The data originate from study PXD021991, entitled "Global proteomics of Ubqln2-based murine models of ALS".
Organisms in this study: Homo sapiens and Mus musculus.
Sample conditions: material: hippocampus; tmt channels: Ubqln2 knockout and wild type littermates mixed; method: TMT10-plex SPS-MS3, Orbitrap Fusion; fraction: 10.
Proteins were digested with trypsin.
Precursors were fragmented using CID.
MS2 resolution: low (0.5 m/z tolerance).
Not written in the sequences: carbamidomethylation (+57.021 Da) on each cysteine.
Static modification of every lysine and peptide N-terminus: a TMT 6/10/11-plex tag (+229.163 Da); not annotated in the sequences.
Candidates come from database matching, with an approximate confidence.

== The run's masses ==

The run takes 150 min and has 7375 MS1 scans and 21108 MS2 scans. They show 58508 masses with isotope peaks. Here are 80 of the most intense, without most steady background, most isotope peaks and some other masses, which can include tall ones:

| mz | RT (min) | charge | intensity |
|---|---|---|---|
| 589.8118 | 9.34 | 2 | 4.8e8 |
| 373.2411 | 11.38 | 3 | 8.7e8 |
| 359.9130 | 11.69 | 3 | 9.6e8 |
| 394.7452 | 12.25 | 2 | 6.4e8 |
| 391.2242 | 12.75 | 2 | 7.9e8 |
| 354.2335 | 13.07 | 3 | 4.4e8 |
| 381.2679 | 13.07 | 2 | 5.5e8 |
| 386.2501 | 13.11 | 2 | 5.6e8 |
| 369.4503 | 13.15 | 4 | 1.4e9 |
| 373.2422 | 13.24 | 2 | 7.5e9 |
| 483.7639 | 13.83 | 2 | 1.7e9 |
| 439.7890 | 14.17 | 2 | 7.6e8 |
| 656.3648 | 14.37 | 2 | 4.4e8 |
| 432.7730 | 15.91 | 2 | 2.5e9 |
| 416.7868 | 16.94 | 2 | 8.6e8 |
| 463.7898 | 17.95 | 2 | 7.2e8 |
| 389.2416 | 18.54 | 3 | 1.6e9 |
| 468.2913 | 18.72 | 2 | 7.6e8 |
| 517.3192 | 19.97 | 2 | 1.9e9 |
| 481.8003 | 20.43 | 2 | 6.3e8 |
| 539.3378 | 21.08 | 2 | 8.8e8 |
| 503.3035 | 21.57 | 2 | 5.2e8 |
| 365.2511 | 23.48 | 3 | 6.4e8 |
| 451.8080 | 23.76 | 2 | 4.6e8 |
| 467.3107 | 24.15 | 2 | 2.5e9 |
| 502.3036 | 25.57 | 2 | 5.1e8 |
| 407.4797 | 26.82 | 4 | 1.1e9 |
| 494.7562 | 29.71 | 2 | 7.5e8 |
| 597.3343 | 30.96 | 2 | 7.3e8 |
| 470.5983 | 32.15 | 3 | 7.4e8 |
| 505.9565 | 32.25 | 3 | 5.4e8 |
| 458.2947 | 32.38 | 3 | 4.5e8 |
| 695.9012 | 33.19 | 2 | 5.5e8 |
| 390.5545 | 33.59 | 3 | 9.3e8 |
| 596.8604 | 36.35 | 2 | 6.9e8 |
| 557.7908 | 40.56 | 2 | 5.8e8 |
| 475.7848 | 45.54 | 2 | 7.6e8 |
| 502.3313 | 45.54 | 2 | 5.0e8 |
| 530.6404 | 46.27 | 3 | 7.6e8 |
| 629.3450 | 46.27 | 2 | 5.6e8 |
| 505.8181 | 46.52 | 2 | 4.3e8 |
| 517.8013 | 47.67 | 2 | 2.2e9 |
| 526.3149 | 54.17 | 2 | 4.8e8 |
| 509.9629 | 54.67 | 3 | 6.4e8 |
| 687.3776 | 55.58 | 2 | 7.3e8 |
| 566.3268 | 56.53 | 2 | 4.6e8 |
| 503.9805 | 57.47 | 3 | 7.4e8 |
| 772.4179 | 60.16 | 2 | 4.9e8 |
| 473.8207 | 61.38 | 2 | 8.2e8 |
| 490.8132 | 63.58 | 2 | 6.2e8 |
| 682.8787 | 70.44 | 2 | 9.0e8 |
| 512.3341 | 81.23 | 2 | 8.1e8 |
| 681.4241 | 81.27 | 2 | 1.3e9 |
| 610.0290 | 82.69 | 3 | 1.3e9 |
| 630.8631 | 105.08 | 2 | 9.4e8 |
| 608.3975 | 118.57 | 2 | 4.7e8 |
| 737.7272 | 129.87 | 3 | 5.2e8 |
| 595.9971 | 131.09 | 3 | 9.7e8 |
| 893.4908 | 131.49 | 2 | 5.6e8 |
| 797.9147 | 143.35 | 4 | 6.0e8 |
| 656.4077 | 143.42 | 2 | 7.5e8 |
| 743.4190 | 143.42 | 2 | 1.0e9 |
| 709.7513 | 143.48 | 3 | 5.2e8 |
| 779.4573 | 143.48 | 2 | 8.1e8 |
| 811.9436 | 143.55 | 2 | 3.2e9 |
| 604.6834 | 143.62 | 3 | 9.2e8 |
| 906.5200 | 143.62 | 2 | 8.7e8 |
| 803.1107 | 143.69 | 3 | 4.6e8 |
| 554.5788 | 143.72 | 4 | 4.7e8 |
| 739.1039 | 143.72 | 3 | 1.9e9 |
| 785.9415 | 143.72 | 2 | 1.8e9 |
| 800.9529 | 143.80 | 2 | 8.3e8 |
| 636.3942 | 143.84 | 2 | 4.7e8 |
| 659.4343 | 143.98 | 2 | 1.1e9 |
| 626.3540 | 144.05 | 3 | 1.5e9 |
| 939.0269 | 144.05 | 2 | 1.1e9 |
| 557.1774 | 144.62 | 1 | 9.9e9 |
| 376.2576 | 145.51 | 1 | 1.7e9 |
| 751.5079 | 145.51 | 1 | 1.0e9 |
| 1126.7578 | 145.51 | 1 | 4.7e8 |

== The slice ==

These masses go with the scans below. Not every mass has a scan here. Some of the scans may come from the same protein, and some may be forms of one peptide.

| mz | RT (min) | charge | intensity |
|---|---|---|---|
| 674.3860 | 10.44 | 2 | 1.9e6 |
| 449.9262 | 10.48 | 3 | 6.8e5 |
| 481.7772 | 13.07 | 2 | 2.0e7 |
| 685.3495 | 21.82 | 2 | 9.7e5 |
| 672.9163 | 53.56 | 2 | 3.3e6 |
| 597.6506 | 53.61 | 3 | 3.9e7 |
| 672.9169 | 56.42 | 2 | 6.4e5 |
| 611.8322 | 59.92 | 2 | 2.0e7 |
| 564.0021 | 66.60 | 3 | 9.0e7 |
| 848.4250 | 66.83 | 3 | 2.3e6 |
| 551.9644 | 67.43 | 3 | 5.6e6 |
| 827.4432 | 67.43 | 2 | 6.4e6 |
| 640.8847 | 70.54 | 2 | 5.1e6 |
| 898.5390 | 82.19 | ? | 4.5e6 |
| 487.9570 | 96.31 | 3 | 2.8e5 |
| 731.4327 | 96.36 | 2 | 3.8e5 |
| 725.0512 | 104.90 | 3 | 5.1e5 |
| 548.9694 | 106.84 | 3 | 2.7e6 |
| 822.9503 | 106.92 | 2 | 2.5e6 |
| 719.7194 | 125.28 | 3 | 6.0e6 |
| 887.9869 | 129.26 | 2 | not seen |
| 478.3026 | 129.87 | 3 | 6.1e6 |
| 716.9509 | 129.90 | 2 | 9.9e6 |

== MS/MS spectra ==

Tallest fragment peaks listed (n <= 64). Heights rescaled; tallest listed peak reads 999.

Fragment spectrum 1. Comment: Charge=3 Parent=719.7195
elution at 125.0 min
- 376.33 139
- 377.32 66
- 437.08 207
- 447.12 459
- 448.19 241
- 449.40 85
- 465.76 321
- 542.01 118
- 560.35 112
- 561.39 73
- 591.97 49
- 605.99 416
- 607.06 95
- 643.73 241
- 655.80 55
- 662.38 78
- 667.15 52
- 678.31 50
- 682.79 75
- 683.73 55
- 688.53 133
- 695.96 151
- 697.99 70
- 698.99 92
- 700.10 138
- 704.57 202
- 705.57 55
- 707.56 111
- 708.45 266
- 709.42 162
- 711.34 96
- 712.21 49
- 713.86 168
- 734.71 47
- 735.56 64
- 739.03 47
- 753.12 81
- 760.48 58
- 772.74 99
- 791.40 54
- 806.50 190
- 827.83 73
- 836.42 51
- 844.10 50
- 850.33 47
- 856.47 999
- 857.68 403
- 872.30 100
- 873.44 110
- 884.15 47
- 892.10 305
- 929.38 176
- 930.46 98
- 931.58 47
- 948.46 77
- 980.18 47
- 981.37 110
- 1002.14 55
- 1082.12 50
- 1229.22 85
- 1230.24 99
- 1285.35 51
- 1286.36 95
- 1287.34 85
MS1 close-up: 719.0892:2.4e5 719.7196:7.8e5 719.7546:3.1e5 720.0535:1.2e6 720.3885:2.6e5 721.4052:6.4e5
Ion assignments:
376.33 y1
447.12 y2
465.76 y7++
560.35 y3
605.99 b9-H2O++
643.73 b10++
682.79 b11-H2O++
688.53 y4
713.86 p-H2O+++
735.56 b12++
760.48 b5-H2O
872.30 y6
929.38 y7 or y15++
Interpretation: AQYDAAMTFGPSQIAK - secure, 99%

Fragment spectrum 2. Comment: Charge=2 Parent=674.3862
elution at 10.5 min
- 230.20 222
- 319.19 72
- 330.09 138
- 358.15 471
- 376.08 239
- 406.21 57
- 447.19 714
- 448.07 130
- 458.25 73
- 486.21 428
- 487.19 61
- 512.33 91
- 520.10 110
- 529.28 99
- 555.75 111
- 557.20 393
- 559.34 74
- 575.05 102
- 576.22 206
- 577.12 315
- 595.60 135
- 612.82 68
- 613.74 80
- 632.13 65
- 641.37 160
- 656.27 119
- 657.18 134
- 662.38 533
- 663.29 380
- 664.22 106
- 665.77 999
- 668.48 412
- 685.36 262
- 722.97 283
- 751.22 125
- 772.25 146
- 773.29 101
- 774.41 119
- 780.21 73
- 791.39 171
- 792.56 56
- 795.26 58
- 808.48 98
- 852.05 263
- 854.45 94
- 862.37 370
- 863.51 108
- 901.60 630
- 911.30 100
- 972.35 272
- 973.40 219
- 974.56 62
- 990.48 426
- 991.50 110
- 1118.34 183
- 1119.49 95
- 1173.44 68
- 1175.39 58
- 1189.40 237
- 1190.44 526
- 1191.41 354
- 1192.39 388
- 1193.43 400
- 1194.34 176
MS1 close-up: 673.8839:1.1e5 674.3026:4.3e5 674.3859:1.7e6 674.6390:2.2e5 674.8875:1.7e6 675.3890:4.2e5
Ion assignments:
330.09 a1
358.15 b1
376.08 y1
447.19 y2
448.07 y2 13C
458.25 a2
486.21 b2
487.19 b2 13C
529.28 a3
557.20 b3
559.34 y3-NH3
576.22 y3
663.29 y4
664.22 y4 13C
665.77 p-H2O++
685.36 b4
772.25 b5
791.39 y5
792.56 y5 13C
862.37 y6
863.51 y6 13C
972.35 b7
990.48 y7
991.50 y7 13C
Interpretation: QQAQSEAK - secure, 99%

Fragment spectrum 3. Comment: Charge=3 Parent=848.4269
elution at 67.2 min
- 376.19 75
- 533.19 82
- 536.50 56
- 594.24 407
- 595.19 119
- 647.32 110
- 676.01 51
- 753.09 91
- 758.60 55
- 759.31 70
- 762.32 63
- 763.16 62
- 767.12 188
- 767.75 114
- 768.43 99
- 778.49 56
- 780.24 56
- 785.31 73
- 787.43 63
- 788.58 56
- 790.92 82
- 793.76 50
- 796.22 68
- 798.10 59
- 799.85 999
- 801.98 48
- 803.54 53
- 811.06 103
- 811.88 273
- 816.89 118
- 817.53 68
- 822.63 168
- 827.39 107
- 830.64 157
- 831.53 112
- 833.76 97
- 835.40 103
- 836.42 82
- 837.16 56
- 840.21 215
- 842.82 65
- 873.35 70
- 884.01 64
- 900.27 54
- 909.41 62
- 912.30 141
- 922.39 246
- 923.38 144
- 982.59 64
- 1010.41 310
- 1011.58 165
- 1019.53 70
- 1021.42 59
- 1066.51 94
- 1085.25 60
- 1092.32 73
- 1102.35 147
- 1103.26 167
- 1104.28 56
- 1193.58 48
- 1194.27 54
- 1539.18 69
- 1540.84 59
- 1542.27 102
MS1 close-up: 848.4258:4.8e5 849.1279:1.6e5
Ion assignments:
376.19 y1
594.24 y16-H2O+++
647.32 b9++
676.01 b10++
753.09 b12-H2O++
767.12 y14++
778.49 y5
811.88 b13++
827.39 y15-NH3++ or y15-H2O++
835.40 y6
873.35 b5
912.30 b16++
922.39 y7
923.38 y7 13C
1010.41 b6
1011.58 b6 13C
1021.42 y8
1092.32 y9
1193.58 y10
Interpretation: EVWTQHPGEGTAVSGGSEEK - probable, 90%

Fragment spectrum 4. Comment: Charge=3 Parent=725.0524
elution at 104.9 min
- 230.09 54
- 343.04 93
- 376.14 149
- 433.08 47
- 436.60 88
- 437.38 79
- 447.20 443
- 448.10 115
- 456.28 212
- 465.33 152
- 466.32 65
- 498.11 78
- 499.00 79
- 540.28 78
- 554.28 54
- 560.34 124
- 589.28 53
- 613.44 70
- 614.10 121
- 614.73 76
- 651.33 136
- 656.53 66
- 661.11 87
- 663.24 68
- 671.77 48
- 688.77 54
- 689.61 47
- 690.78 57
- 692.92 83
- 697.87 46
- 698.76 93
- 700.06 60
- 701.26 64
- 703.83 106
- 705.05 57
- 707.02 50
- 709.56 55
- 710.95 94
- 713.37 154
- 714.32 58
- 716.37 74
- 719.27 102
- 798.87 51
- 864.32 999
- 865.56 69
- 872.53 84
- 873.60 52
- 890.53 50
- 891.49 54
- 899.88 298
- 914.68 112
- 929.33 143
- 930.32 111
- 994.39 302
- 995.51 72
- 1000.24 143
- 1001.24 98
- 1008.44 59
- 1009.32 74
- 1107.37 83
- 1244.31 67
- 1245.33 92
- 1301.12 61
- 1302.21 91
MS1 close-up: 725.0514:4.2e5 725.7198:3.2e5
Relative to scan 1, this peptide measures about 16.00 Da heavier. Recurring here: that scan's y1, y2, y3, y6 and y7++. Shifted by that mass, divided by the ion's charge: scan 1's b10++ to 651.33.
Ion assignments:
376.14 y1
436.60 y6++
447.20 y2
448.10 y2 13C
465.33 y7++
540.28 b8-H2O++
560.34 y3
589.28 y9++
651.33 b10++
690.78 b11-H2O++
698.76 y11++
719.27 p-H2O+++
864.32 b14++
872.53 y6
873.60 y6 13C
890.53 b15-H2O++
899.88 b15++
929.33 y7
1244.31 b9
Interpretation: AQYDAAM(ox)TFGPSQIAK - secure, 99%

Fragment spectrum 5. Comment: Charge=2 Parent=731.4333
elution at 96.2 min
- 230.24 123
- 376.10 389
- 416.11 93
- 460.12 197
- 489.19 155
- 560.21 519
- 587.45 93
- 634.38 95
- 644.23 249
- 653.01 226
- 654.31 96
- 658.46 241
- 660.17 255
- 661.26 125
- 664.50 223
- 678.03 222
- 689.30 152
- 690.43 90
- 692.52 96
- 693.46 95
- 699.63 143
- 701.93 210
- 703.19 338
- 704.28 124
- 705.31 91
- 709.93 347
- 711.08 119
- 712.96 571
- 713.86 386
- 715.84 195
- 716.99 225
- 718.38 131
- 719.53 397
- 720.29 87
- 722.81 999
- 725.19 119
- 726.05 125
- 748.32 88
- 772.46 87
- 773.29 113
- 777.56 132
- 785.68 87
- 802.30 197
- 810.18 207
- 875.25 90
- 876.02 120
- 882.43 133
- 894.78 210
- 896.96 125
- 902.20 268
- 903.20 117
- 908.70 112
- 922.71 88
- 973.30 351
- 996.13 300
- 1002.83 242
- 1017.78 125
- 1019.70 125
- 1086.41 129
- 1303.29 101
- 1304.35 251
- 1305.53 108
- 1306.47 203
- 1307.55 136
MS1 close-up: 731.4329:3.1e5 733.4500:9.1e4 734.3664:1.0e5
Ion assignments:
376.10 y1
460.12 b2
489.19 y2
560.21 y3
660.17 b4
661.26 b4 13C
689.30 y4
722.81 p-H2O++
773.29 b5
802.30 y5
902.20 b6
903.20 b6 13C
973.30 b7
1086.41 b8
Interpretation: TEAELEALK - secure, 99%

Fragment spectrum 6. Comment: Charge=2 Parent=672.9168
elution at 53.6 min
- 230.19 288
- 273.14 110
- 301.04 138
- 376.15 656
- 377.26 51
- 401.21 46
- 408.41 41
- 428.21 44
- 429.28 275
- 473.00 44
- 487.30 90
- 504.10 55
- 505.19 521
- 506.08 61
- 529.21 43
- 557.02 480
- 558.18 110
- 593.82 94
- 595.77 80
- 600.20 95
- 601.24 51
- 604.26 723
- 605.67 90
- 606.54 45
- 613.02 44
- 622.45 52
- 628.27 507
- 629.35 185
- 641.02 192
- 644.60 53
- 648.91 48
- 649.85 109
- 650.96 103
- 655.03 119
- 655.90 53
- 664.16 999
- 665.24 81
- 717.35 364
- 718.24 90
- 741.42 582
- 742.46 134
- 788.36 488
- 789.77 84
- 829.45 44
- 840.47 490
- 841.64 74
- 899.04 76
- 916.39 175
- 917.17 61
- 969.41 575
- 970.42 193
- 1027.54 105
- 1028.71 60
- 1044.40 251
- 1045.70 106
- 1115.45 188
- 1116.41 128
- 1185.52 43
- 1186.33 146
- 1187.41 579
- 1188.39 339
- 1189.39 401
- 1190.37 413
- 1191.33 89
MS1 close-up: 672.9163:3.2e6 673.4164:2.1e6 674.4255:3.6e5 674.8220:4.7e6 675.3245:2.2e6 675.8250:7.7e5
Ion assignments:
273.14 a1
301.04 b1
376.15 y1
377.26 y1 13C
401.21 a2
429.28 b2
505.19 y2
506.08 y2 13C
529.21 a3
600.20 a4
604.26 y3
628.27 b4
629.35 b4 13C
664.16 p-H2O++
717.35 y4
718.24 y4 13C
741.42 b5
742.46 b5 13C
788.36 y5
840.47 b6
841.64 b6 13C
916.39 y6
969.41 b7
970.42 b7 13C
1027.54 y7-NH3
1028.71 y7-NH3 13C
1044.40 y7
Interpretation: AQQALVQ(deam)K - secure, 99%

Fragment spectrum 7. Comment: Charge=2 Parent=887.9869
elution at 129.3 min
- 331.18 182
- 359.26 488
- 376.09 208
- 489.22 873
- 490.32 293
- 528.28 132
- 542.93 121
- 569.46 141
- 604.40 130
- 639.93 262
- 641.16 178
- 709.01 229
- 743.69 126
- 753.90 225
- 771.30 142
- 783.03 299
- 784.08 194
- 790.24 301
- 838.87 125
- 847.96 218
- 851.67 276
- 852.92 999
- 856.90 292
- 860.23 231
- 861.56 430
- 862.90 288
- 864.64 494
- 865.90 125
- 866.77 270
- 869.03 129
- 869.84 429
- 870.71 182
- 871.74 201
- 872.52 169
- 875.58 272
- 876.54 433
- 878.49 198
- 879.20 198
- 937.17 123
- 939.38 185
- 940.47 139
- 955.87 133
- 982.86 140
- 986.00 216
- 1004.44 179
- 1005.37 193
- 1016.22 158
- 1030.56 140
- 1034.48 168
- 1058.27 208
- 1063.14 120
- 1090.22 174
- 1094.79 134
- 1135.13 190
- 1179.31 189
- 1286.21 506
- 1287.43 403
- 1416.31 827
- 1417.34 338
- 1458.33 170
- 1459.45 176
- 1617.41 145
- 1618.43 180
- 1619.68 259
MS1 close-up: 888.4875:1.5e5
Ion assignments:
376.09 y1
489.22 y2
490.32 y2 13C
639.93 b4
771.30 b5
790.24 y5
1004.44 y7
1135.13 y8
1286.21 b10
1416.31 y11
1417.34 y11 13C
Interpretation: EPLAMDVGEDLK - secure, 99%

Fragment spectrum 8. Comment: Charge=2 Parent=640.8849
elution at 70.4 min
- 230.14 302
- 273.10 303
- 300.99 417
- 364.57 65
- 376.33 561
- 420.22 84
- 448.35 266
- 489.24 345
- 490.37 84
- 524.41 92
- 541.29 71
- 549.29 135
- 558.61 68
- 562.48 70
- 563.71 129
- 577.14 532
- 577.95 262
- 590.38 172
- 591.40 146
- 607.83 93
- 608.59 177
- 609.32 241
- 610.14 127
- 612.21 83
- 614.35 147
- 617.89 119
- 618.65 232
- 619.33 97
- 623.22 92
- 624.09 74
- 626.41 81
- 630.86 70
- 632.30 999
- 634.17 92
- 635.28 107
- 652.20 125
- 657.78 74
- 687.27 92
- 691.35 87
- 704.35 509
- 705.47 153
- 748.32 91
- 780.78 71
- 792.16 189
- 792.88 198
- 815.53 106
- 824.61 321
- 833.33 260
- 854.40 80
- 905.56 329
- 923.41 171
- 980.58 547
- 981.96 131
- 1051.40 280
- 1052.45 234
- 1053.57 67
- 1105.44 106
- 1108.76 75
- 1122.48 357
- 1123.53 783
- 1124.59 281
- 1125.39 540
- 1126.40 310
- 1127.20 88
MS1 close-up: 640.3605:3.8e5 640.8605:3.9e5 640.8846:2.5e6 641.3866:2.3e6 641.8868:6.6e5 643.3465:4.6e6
Ion assignments:
273.10 a1
300.99 b1
376.33 y1
420.22 a2
448.35 b2
489.24 y2
490.37 y2 13C
549.29 a3
577.14 b3
577.95 b3 13C
590.38 y3
687.27 y4-NH3
691.35 b4
704.35 y4
705.47 y4 13C
792.16 b5
833.33 y5
905.56 b6
980.58 y6
Interpretation: AFENTLK - secure, 98%

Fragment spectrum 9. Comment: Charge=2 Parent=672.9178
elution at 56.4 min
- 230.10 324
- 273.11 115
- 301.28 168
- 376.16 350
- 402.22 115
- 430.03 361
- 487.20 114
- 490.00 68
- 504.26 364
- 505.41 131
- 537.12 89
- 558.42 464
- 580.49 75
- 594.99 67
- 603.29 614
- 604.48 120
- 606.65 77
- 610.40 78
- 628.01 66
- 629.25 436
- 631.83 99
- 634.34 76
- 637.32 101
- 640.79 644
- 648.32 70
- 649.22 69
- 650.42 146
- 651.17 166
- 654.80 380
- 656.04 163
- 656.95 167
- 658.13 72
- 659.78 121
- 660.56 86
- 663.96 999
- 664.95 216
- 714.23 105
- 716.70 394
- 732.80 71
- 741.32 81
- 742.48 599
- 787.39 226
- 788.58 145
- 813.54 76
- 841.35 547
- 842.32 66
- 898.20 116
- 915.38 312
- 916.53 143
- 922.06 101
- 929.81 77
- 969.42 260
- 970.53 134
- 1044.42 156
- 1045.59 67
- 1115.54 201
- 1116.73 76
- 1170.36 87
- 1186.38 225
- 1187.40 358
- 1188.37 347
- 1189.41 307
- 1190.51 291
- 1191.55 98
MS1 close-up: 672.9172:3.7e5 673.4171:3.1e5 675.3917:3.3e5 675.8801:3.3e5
The same precursor as scan 6, but 3 min later. A modification may sit on another residue here, which would move the fragments between the two sites. Shared peaks include that scan's b1, b7, y1 and y7.
Ion assignments:
273.11 a1
301.28 b1
376.16 y1
402.22 a2
430.03 b2
487.20 y2-NH3
504.26 y2
505.41 y2 13C
558.42 b3
603.29 y3
604.48 y3 13C
629.25 b4
663.96 p-H2O++
716.70 y4
742.48 b5
787.39 y5
788.58 y5 13C
813.54 a6
841.35 b6
842.32 b6 13C
915.38 y6
916.53 y6 13C
969.42 b7
970.53 b7 13C
1044.42 y7
1045.59 y7 13C
Interpretation: AQ(deam)QALVQK - probable, 90%; else AQQ(deam)ALVQK - outside chance, 10%

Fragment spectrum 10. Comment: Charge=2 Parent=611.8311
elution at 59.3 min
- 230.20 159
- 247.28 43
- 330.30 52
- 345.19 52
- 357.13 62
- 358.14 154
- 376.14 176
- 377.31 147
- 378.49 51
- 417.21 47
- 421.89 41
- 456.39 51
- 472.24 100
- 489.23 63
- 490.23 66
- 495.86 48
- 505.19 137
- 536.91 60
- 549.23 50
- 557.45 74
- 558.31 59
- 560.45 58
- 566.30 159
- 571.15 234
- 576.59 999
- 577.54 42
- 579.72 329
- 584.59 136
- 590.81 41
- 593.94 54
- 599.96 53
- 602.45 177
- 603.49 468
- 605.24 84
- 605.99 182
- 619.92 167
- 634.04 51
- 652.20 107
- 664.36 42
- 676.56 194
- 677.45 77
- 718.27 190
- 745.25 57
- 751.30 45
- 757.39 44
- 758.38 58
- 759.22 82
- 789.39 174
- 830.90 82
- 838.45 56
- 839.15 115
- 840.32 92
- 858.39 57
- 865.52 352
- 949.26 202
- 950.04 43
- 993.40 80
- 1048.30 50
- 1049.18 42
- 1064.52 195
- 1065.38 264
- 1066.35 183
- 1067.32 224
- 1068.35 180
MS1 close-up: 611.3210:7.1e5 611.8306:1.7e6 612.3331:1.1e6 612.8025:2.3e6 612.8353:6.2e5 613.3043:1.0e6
Ion assignments:
330.30 a1
358.14 b1
376.14 y6++
417.21 y3-NH3
472.24 b2
505.19 y4
571.15 b3
652.20 y5
718.27 b4
751.30 y6
789.39 b5
865.52 y7
949.26 b6
1048.30 b7
1049.18 b7 13C
Interpretation: QNVFACVR - secure, 99%

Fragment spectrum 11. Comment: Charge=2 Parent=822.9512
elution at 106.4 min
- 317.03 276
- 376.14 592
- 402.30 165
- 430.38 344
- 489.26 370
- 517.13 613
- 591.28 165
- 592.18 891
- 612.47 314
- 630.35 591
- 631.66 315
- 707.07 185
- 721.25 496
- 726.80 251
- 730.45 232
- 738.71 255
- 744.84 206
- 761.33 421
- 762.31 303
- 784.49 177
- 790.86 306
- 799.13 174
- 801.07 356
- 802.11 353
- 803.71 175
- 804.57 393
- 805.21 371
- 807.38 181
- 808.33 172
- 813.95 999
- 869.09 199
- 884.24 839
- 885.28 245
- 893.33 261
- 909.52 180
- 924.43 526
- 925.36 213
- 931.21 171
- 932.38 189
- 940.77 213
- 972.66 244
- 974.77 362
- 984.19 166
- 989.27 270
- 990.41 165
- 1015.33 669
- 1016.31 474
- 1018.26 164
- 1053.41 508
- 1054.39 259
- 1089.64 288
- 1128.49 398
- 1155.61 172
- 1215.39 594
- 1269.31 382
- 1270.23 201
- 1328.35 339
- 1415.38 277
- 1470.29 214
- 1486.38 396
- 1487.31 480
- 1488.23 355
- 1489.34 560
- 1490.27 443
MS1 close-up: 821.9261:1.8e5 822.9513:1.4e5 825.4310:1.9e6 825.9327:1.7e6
Ion assignments:
317.03 b1
376.14 y1
402.30 a2
489.26 a3
517.13 b3
592.18 y3
630.35 b4
721.25 y4
761.33 b5
813.95 p-H2O++
884.24 y5
885.28 y5 13C
924.43 b6
925.36 b6 13C
1015.33 y6
1016.31 y6 13C
1053.41 b7
1054.39 b7 13C
1128.49 y7
1215.39 y8
Interpretation: SLSLMYESEK - secure, 99%

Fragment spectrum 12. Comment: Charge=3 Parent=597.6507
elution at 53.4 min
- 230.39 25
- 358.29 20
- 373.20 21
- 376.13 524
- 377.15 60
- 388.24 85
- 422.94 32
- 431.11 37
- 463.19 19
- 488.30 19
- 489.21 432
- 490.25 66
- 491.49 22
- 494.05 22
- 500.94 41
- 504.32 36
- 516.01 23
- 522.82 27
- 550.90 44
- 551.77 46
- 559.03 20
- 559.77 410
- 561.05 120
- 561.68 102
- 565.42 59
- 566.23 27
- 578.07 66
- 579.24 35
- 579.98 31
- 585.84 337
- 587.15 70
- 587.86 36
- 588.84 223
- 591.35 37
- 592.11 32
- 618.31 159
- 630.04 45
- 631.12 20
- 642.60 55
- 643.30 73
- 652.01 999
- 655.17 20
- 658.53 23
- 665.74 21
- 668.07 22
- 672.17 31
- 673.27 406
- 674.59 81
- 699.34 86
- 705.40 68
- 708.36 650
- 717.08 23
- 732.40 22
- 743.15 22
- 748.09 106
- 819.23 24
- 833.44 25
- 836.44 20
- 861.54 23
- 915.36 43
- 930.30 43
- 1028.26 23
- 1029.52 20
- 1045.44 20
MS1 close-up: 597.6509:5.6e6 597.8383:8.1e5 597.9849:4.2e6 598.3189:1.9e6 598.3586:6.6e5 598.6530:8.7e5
Ion assignments:
376.13 y1
377.15 y1 13C
388.24 b2
489.21 y2
490.25 y2 13C
559.77 y7++
587.15 b9++
618.31 y3
652.01 b10++
673.27 b5
699.34 b11-H2O++
708.36 b11++
861.54 y5
930.30 b7
1045.44 b8
Interpretation: SAPTSPCDQEIK - uncertain, 50%; else SAPTSPCDQELK - uncertain, 50%

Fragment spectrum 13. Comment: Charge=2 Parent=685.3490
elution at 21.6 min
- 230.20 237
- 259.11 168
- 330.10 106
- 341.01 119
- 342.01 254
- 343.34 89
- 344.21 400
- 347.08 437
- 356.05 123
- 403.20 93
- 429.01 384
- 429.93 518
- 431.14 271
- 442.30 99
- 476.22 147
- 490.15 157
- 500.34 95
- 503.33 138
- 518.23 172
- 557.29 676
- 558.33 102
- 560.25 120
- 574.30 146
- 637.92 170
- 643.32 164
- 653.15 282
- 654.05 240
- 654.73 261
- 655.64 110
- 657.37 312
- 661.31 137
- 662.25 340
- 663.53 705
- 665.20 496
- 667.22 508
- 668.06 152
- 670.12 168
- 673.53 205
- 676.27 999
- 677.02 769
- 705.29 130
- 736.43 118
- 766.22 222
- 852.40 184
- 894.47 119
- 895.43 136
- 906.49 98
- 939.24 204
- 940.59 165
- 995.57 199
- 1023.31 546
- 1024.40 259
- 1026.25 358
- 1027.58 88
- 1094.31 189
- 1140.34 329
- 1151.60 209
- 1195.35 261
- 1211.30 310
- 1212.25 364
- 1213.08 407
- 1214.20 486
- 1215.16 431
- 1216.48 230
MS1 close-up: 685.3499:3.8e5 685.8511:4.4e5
Ion assignments:
330.10 y3-NH3
344.21 b1
347.08 y3
403.20 a2
476.22 y4
490.15 a3
518.23 b3
665.20 b4
676.27 p-H2O++
705.29 y6
766.22 b5
852.40 y7
894.47 b6
939.24 y8
1023.31 b7
1024.40 b7 13C
1026.25 y9
1094.31 b8
1195.35 b9
Interpretation: NSSFTQEATR - secure, 99%

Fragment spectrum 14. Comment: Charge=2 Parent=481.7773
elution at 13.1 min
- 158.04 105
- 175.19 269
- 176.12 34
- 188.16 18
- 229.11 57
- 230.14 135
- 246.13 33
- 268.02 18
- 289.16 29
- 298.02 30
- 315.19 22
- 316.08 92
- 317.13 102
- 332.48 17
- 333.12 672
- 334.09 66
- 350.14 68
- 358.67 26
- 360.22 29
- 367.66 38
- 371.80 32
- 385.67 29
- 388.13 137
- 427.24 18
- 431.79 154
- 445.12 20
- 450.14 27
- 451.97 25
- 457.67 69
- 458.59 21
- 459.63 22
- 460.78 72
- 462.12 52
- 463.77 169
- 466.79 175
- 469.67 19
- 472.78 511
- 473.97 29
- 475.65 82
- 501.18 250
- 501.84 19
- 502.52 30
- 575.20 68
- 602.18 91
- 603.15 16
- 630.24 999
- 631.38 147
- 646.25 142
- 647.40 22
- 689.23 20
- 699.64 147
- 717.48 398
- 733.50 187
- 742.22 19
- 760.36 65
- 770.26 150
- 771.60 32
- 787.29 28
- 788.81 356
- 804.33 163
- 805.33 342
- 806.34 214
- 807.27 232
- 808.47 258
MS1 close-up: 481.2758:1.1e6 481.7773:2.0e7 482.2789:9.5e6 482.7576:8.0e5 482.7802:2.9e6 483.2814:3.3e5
Ion assignments:
158.04 y1-NH3
175.19 y1
229.11 y2-NH3
246.13 y2
289.16 a1
316.08 y3-NH3
317.13 b1
333.12 y3
360.22 a2
388.13 b2
462.12 y4
472.78 p-H2O++
501.18 b3
575.20 y5
630.24 b4
631.38 b4 13C
646.25 y6
647.40 y6 13C
717.48 b5
760.36 a6
770.26 b6-H2O
Interpretation: SALESAR - probable, 95%; else SAIESAR - outside chance, 5%

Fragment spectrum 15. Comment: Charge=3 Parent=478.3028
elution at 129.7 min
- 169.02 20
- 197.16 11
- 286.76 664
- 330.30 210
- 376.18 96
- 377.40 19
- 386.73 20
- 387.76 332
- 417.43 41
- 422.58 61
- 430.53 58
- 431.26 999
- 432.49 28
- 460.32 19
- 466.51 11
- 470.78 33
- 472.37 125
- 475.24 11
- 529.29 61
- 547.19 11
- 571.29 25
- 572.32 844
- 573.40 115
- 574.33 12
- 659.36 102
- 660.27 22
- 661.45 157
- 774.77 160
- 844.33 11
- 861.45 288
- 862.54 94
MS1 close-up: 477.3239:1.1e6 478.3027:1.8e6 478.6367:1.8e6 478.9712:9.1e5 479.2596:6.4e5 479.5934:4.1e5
Ion assignments:
286.76 y3++
330.30 y4++
376.18 y1
387.76 b5++
431.26 b6++
470.78 b7-H2O++
472.37 p-H2O+++
475.24 y2
572.32 y3
573.40 y3 13C
659.36 y4
660.27 y4 13C
661.45 b4
861.45 b6
862.54 b6 13C
Interpretation: GFINISPVK - secure, 99%

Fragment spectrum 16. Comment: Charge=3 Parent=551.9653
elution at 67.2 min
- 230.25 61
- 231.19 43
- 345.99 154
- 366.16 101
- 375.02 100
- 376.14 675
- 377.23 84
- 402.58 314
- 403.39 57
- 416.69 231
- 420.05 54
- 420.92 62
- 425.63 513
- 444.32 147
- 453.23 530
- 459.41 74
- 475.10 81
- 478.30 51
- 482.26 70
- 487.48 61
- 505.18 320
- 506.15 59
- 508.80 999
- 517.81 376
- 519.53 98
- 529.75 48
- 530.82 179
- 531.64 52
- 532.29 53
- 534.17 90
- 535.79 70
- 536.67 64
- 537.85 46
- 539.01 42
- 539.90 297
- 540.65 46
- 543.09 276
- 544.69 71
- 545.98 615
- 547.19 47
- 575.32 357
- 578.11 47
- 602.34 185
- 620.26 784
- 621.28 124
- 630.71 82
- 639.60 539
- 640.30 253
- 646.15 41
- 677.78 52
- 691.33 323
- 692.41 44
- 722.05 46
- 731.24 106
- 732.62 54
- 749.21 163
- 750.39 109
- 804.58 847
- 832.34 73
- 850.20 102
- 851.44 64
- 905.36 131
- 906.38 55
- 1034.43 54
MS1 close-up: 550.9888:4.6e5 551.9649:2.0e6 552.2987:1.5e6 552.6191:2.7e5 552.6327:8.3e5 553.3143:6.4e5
Ion assignments:
375.02 y4++
376.14 y1
377.23 y1 13C
402.58 b5++
416.69 y5-H2O++
425.63 y5++
444.32 b6-H2O++
453.23 b6++
482.26 y6++
505.18 y2
506.15 y2 13C
508.80 b7-H2O++
517.81 b7++
545.98 p-H2O+++
575.32 b8++
578.11 b3
620.26 y3
621.28 y3 13C
630.71 b9-H2O++
639.60 b9++
691.33 b4
692.41 b4 13C
731.24 y4-H2O
749.21 y4
832.34 y5-H2O
850.20 y5
905.36 b6
906.38 b6 13C
1034.43 b7
Interpretation: CTSIITEDEK - secure, 99%

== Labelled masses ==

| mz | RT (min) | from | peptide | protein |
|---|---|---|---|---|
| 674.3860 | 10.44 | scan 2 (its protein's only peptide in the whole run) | QQAQSEAK | Ptprr (rests on one peptide) |
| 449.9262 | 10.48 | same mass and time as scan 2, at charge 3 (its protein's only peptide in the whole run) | QQAQSEAK | Ptprr (rests on one peptide) |
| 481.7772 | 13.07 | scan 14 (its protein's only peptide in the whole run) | SALESAR | Cc2d1a (or a close relative) (rests on one peptide) |
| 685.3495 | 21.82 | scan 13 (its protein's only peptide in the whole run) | NSSFTQEATR | Ptpn4 (rests on one peptide) |
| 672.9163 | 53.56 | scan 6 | AQQALVQ(deam)K | Atp5pb |
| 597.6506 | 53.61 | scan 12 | SAPTSPCDQEIK (I or L uncertain) | Prkce |
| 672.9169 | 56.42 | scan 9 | AQ(deam)QALVQK (site uncertain) | Atp5pb |
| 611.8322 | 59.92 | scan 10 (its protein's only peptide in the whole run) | QNVFACVR | Mthfd1 (rests on one peptide) |
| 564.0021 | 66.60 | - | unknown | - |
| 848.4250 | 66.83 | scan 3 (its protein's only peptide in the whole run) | EVWTQHPGEGTAVSGGSEEK | Dync2i1 (rests on one peptide) |
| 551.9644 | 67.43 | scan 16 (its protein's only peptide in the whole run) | CTSIITEDEK | Asah1 (rests on one peptide) |
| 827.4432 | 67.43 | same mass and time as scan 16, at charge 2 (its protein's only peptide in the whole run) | CTSIITEDEK | Asah1 (rests on one peptide) |
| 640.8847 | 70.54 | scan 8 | AFENTLK | Dgkd |
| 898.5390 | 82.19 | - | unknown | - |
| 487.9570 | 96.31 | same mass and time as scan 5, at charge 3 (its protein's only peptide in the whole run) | TEAELEALK | Syne2 (rests on one peptide) |
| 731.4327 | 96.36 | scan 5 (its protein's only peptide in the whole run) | TEAELEALK | Syne2 (rests on one peptide) |
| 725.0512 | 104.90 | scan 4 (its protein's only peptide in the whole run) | AQYDAAM(ox)TFGPSQIAK | Arsa (rests on one peptide) |
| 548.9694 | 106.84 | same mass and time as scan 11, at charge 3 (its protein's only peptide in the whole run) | SLSLMYESEK | Snap29 (rests on one peptide) |
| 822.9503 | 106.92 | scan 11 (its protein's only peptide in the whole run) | SLSLMYESEK | Snap29 (rests on one peptide) |
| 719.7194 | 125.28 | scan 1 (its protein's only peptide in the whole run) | AQYDAAMTFGPSQIAK | Arsa (rests on one peptide) |
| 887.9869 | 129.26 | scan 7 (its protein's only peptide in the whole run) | EPLAMDVGEDLK | Spata2 (rests on one peptide) |
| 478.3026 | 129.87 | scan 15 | GFINISPVK | Kit |
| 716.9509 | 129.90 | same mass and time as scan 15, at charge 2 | GFINISPVK | Kit |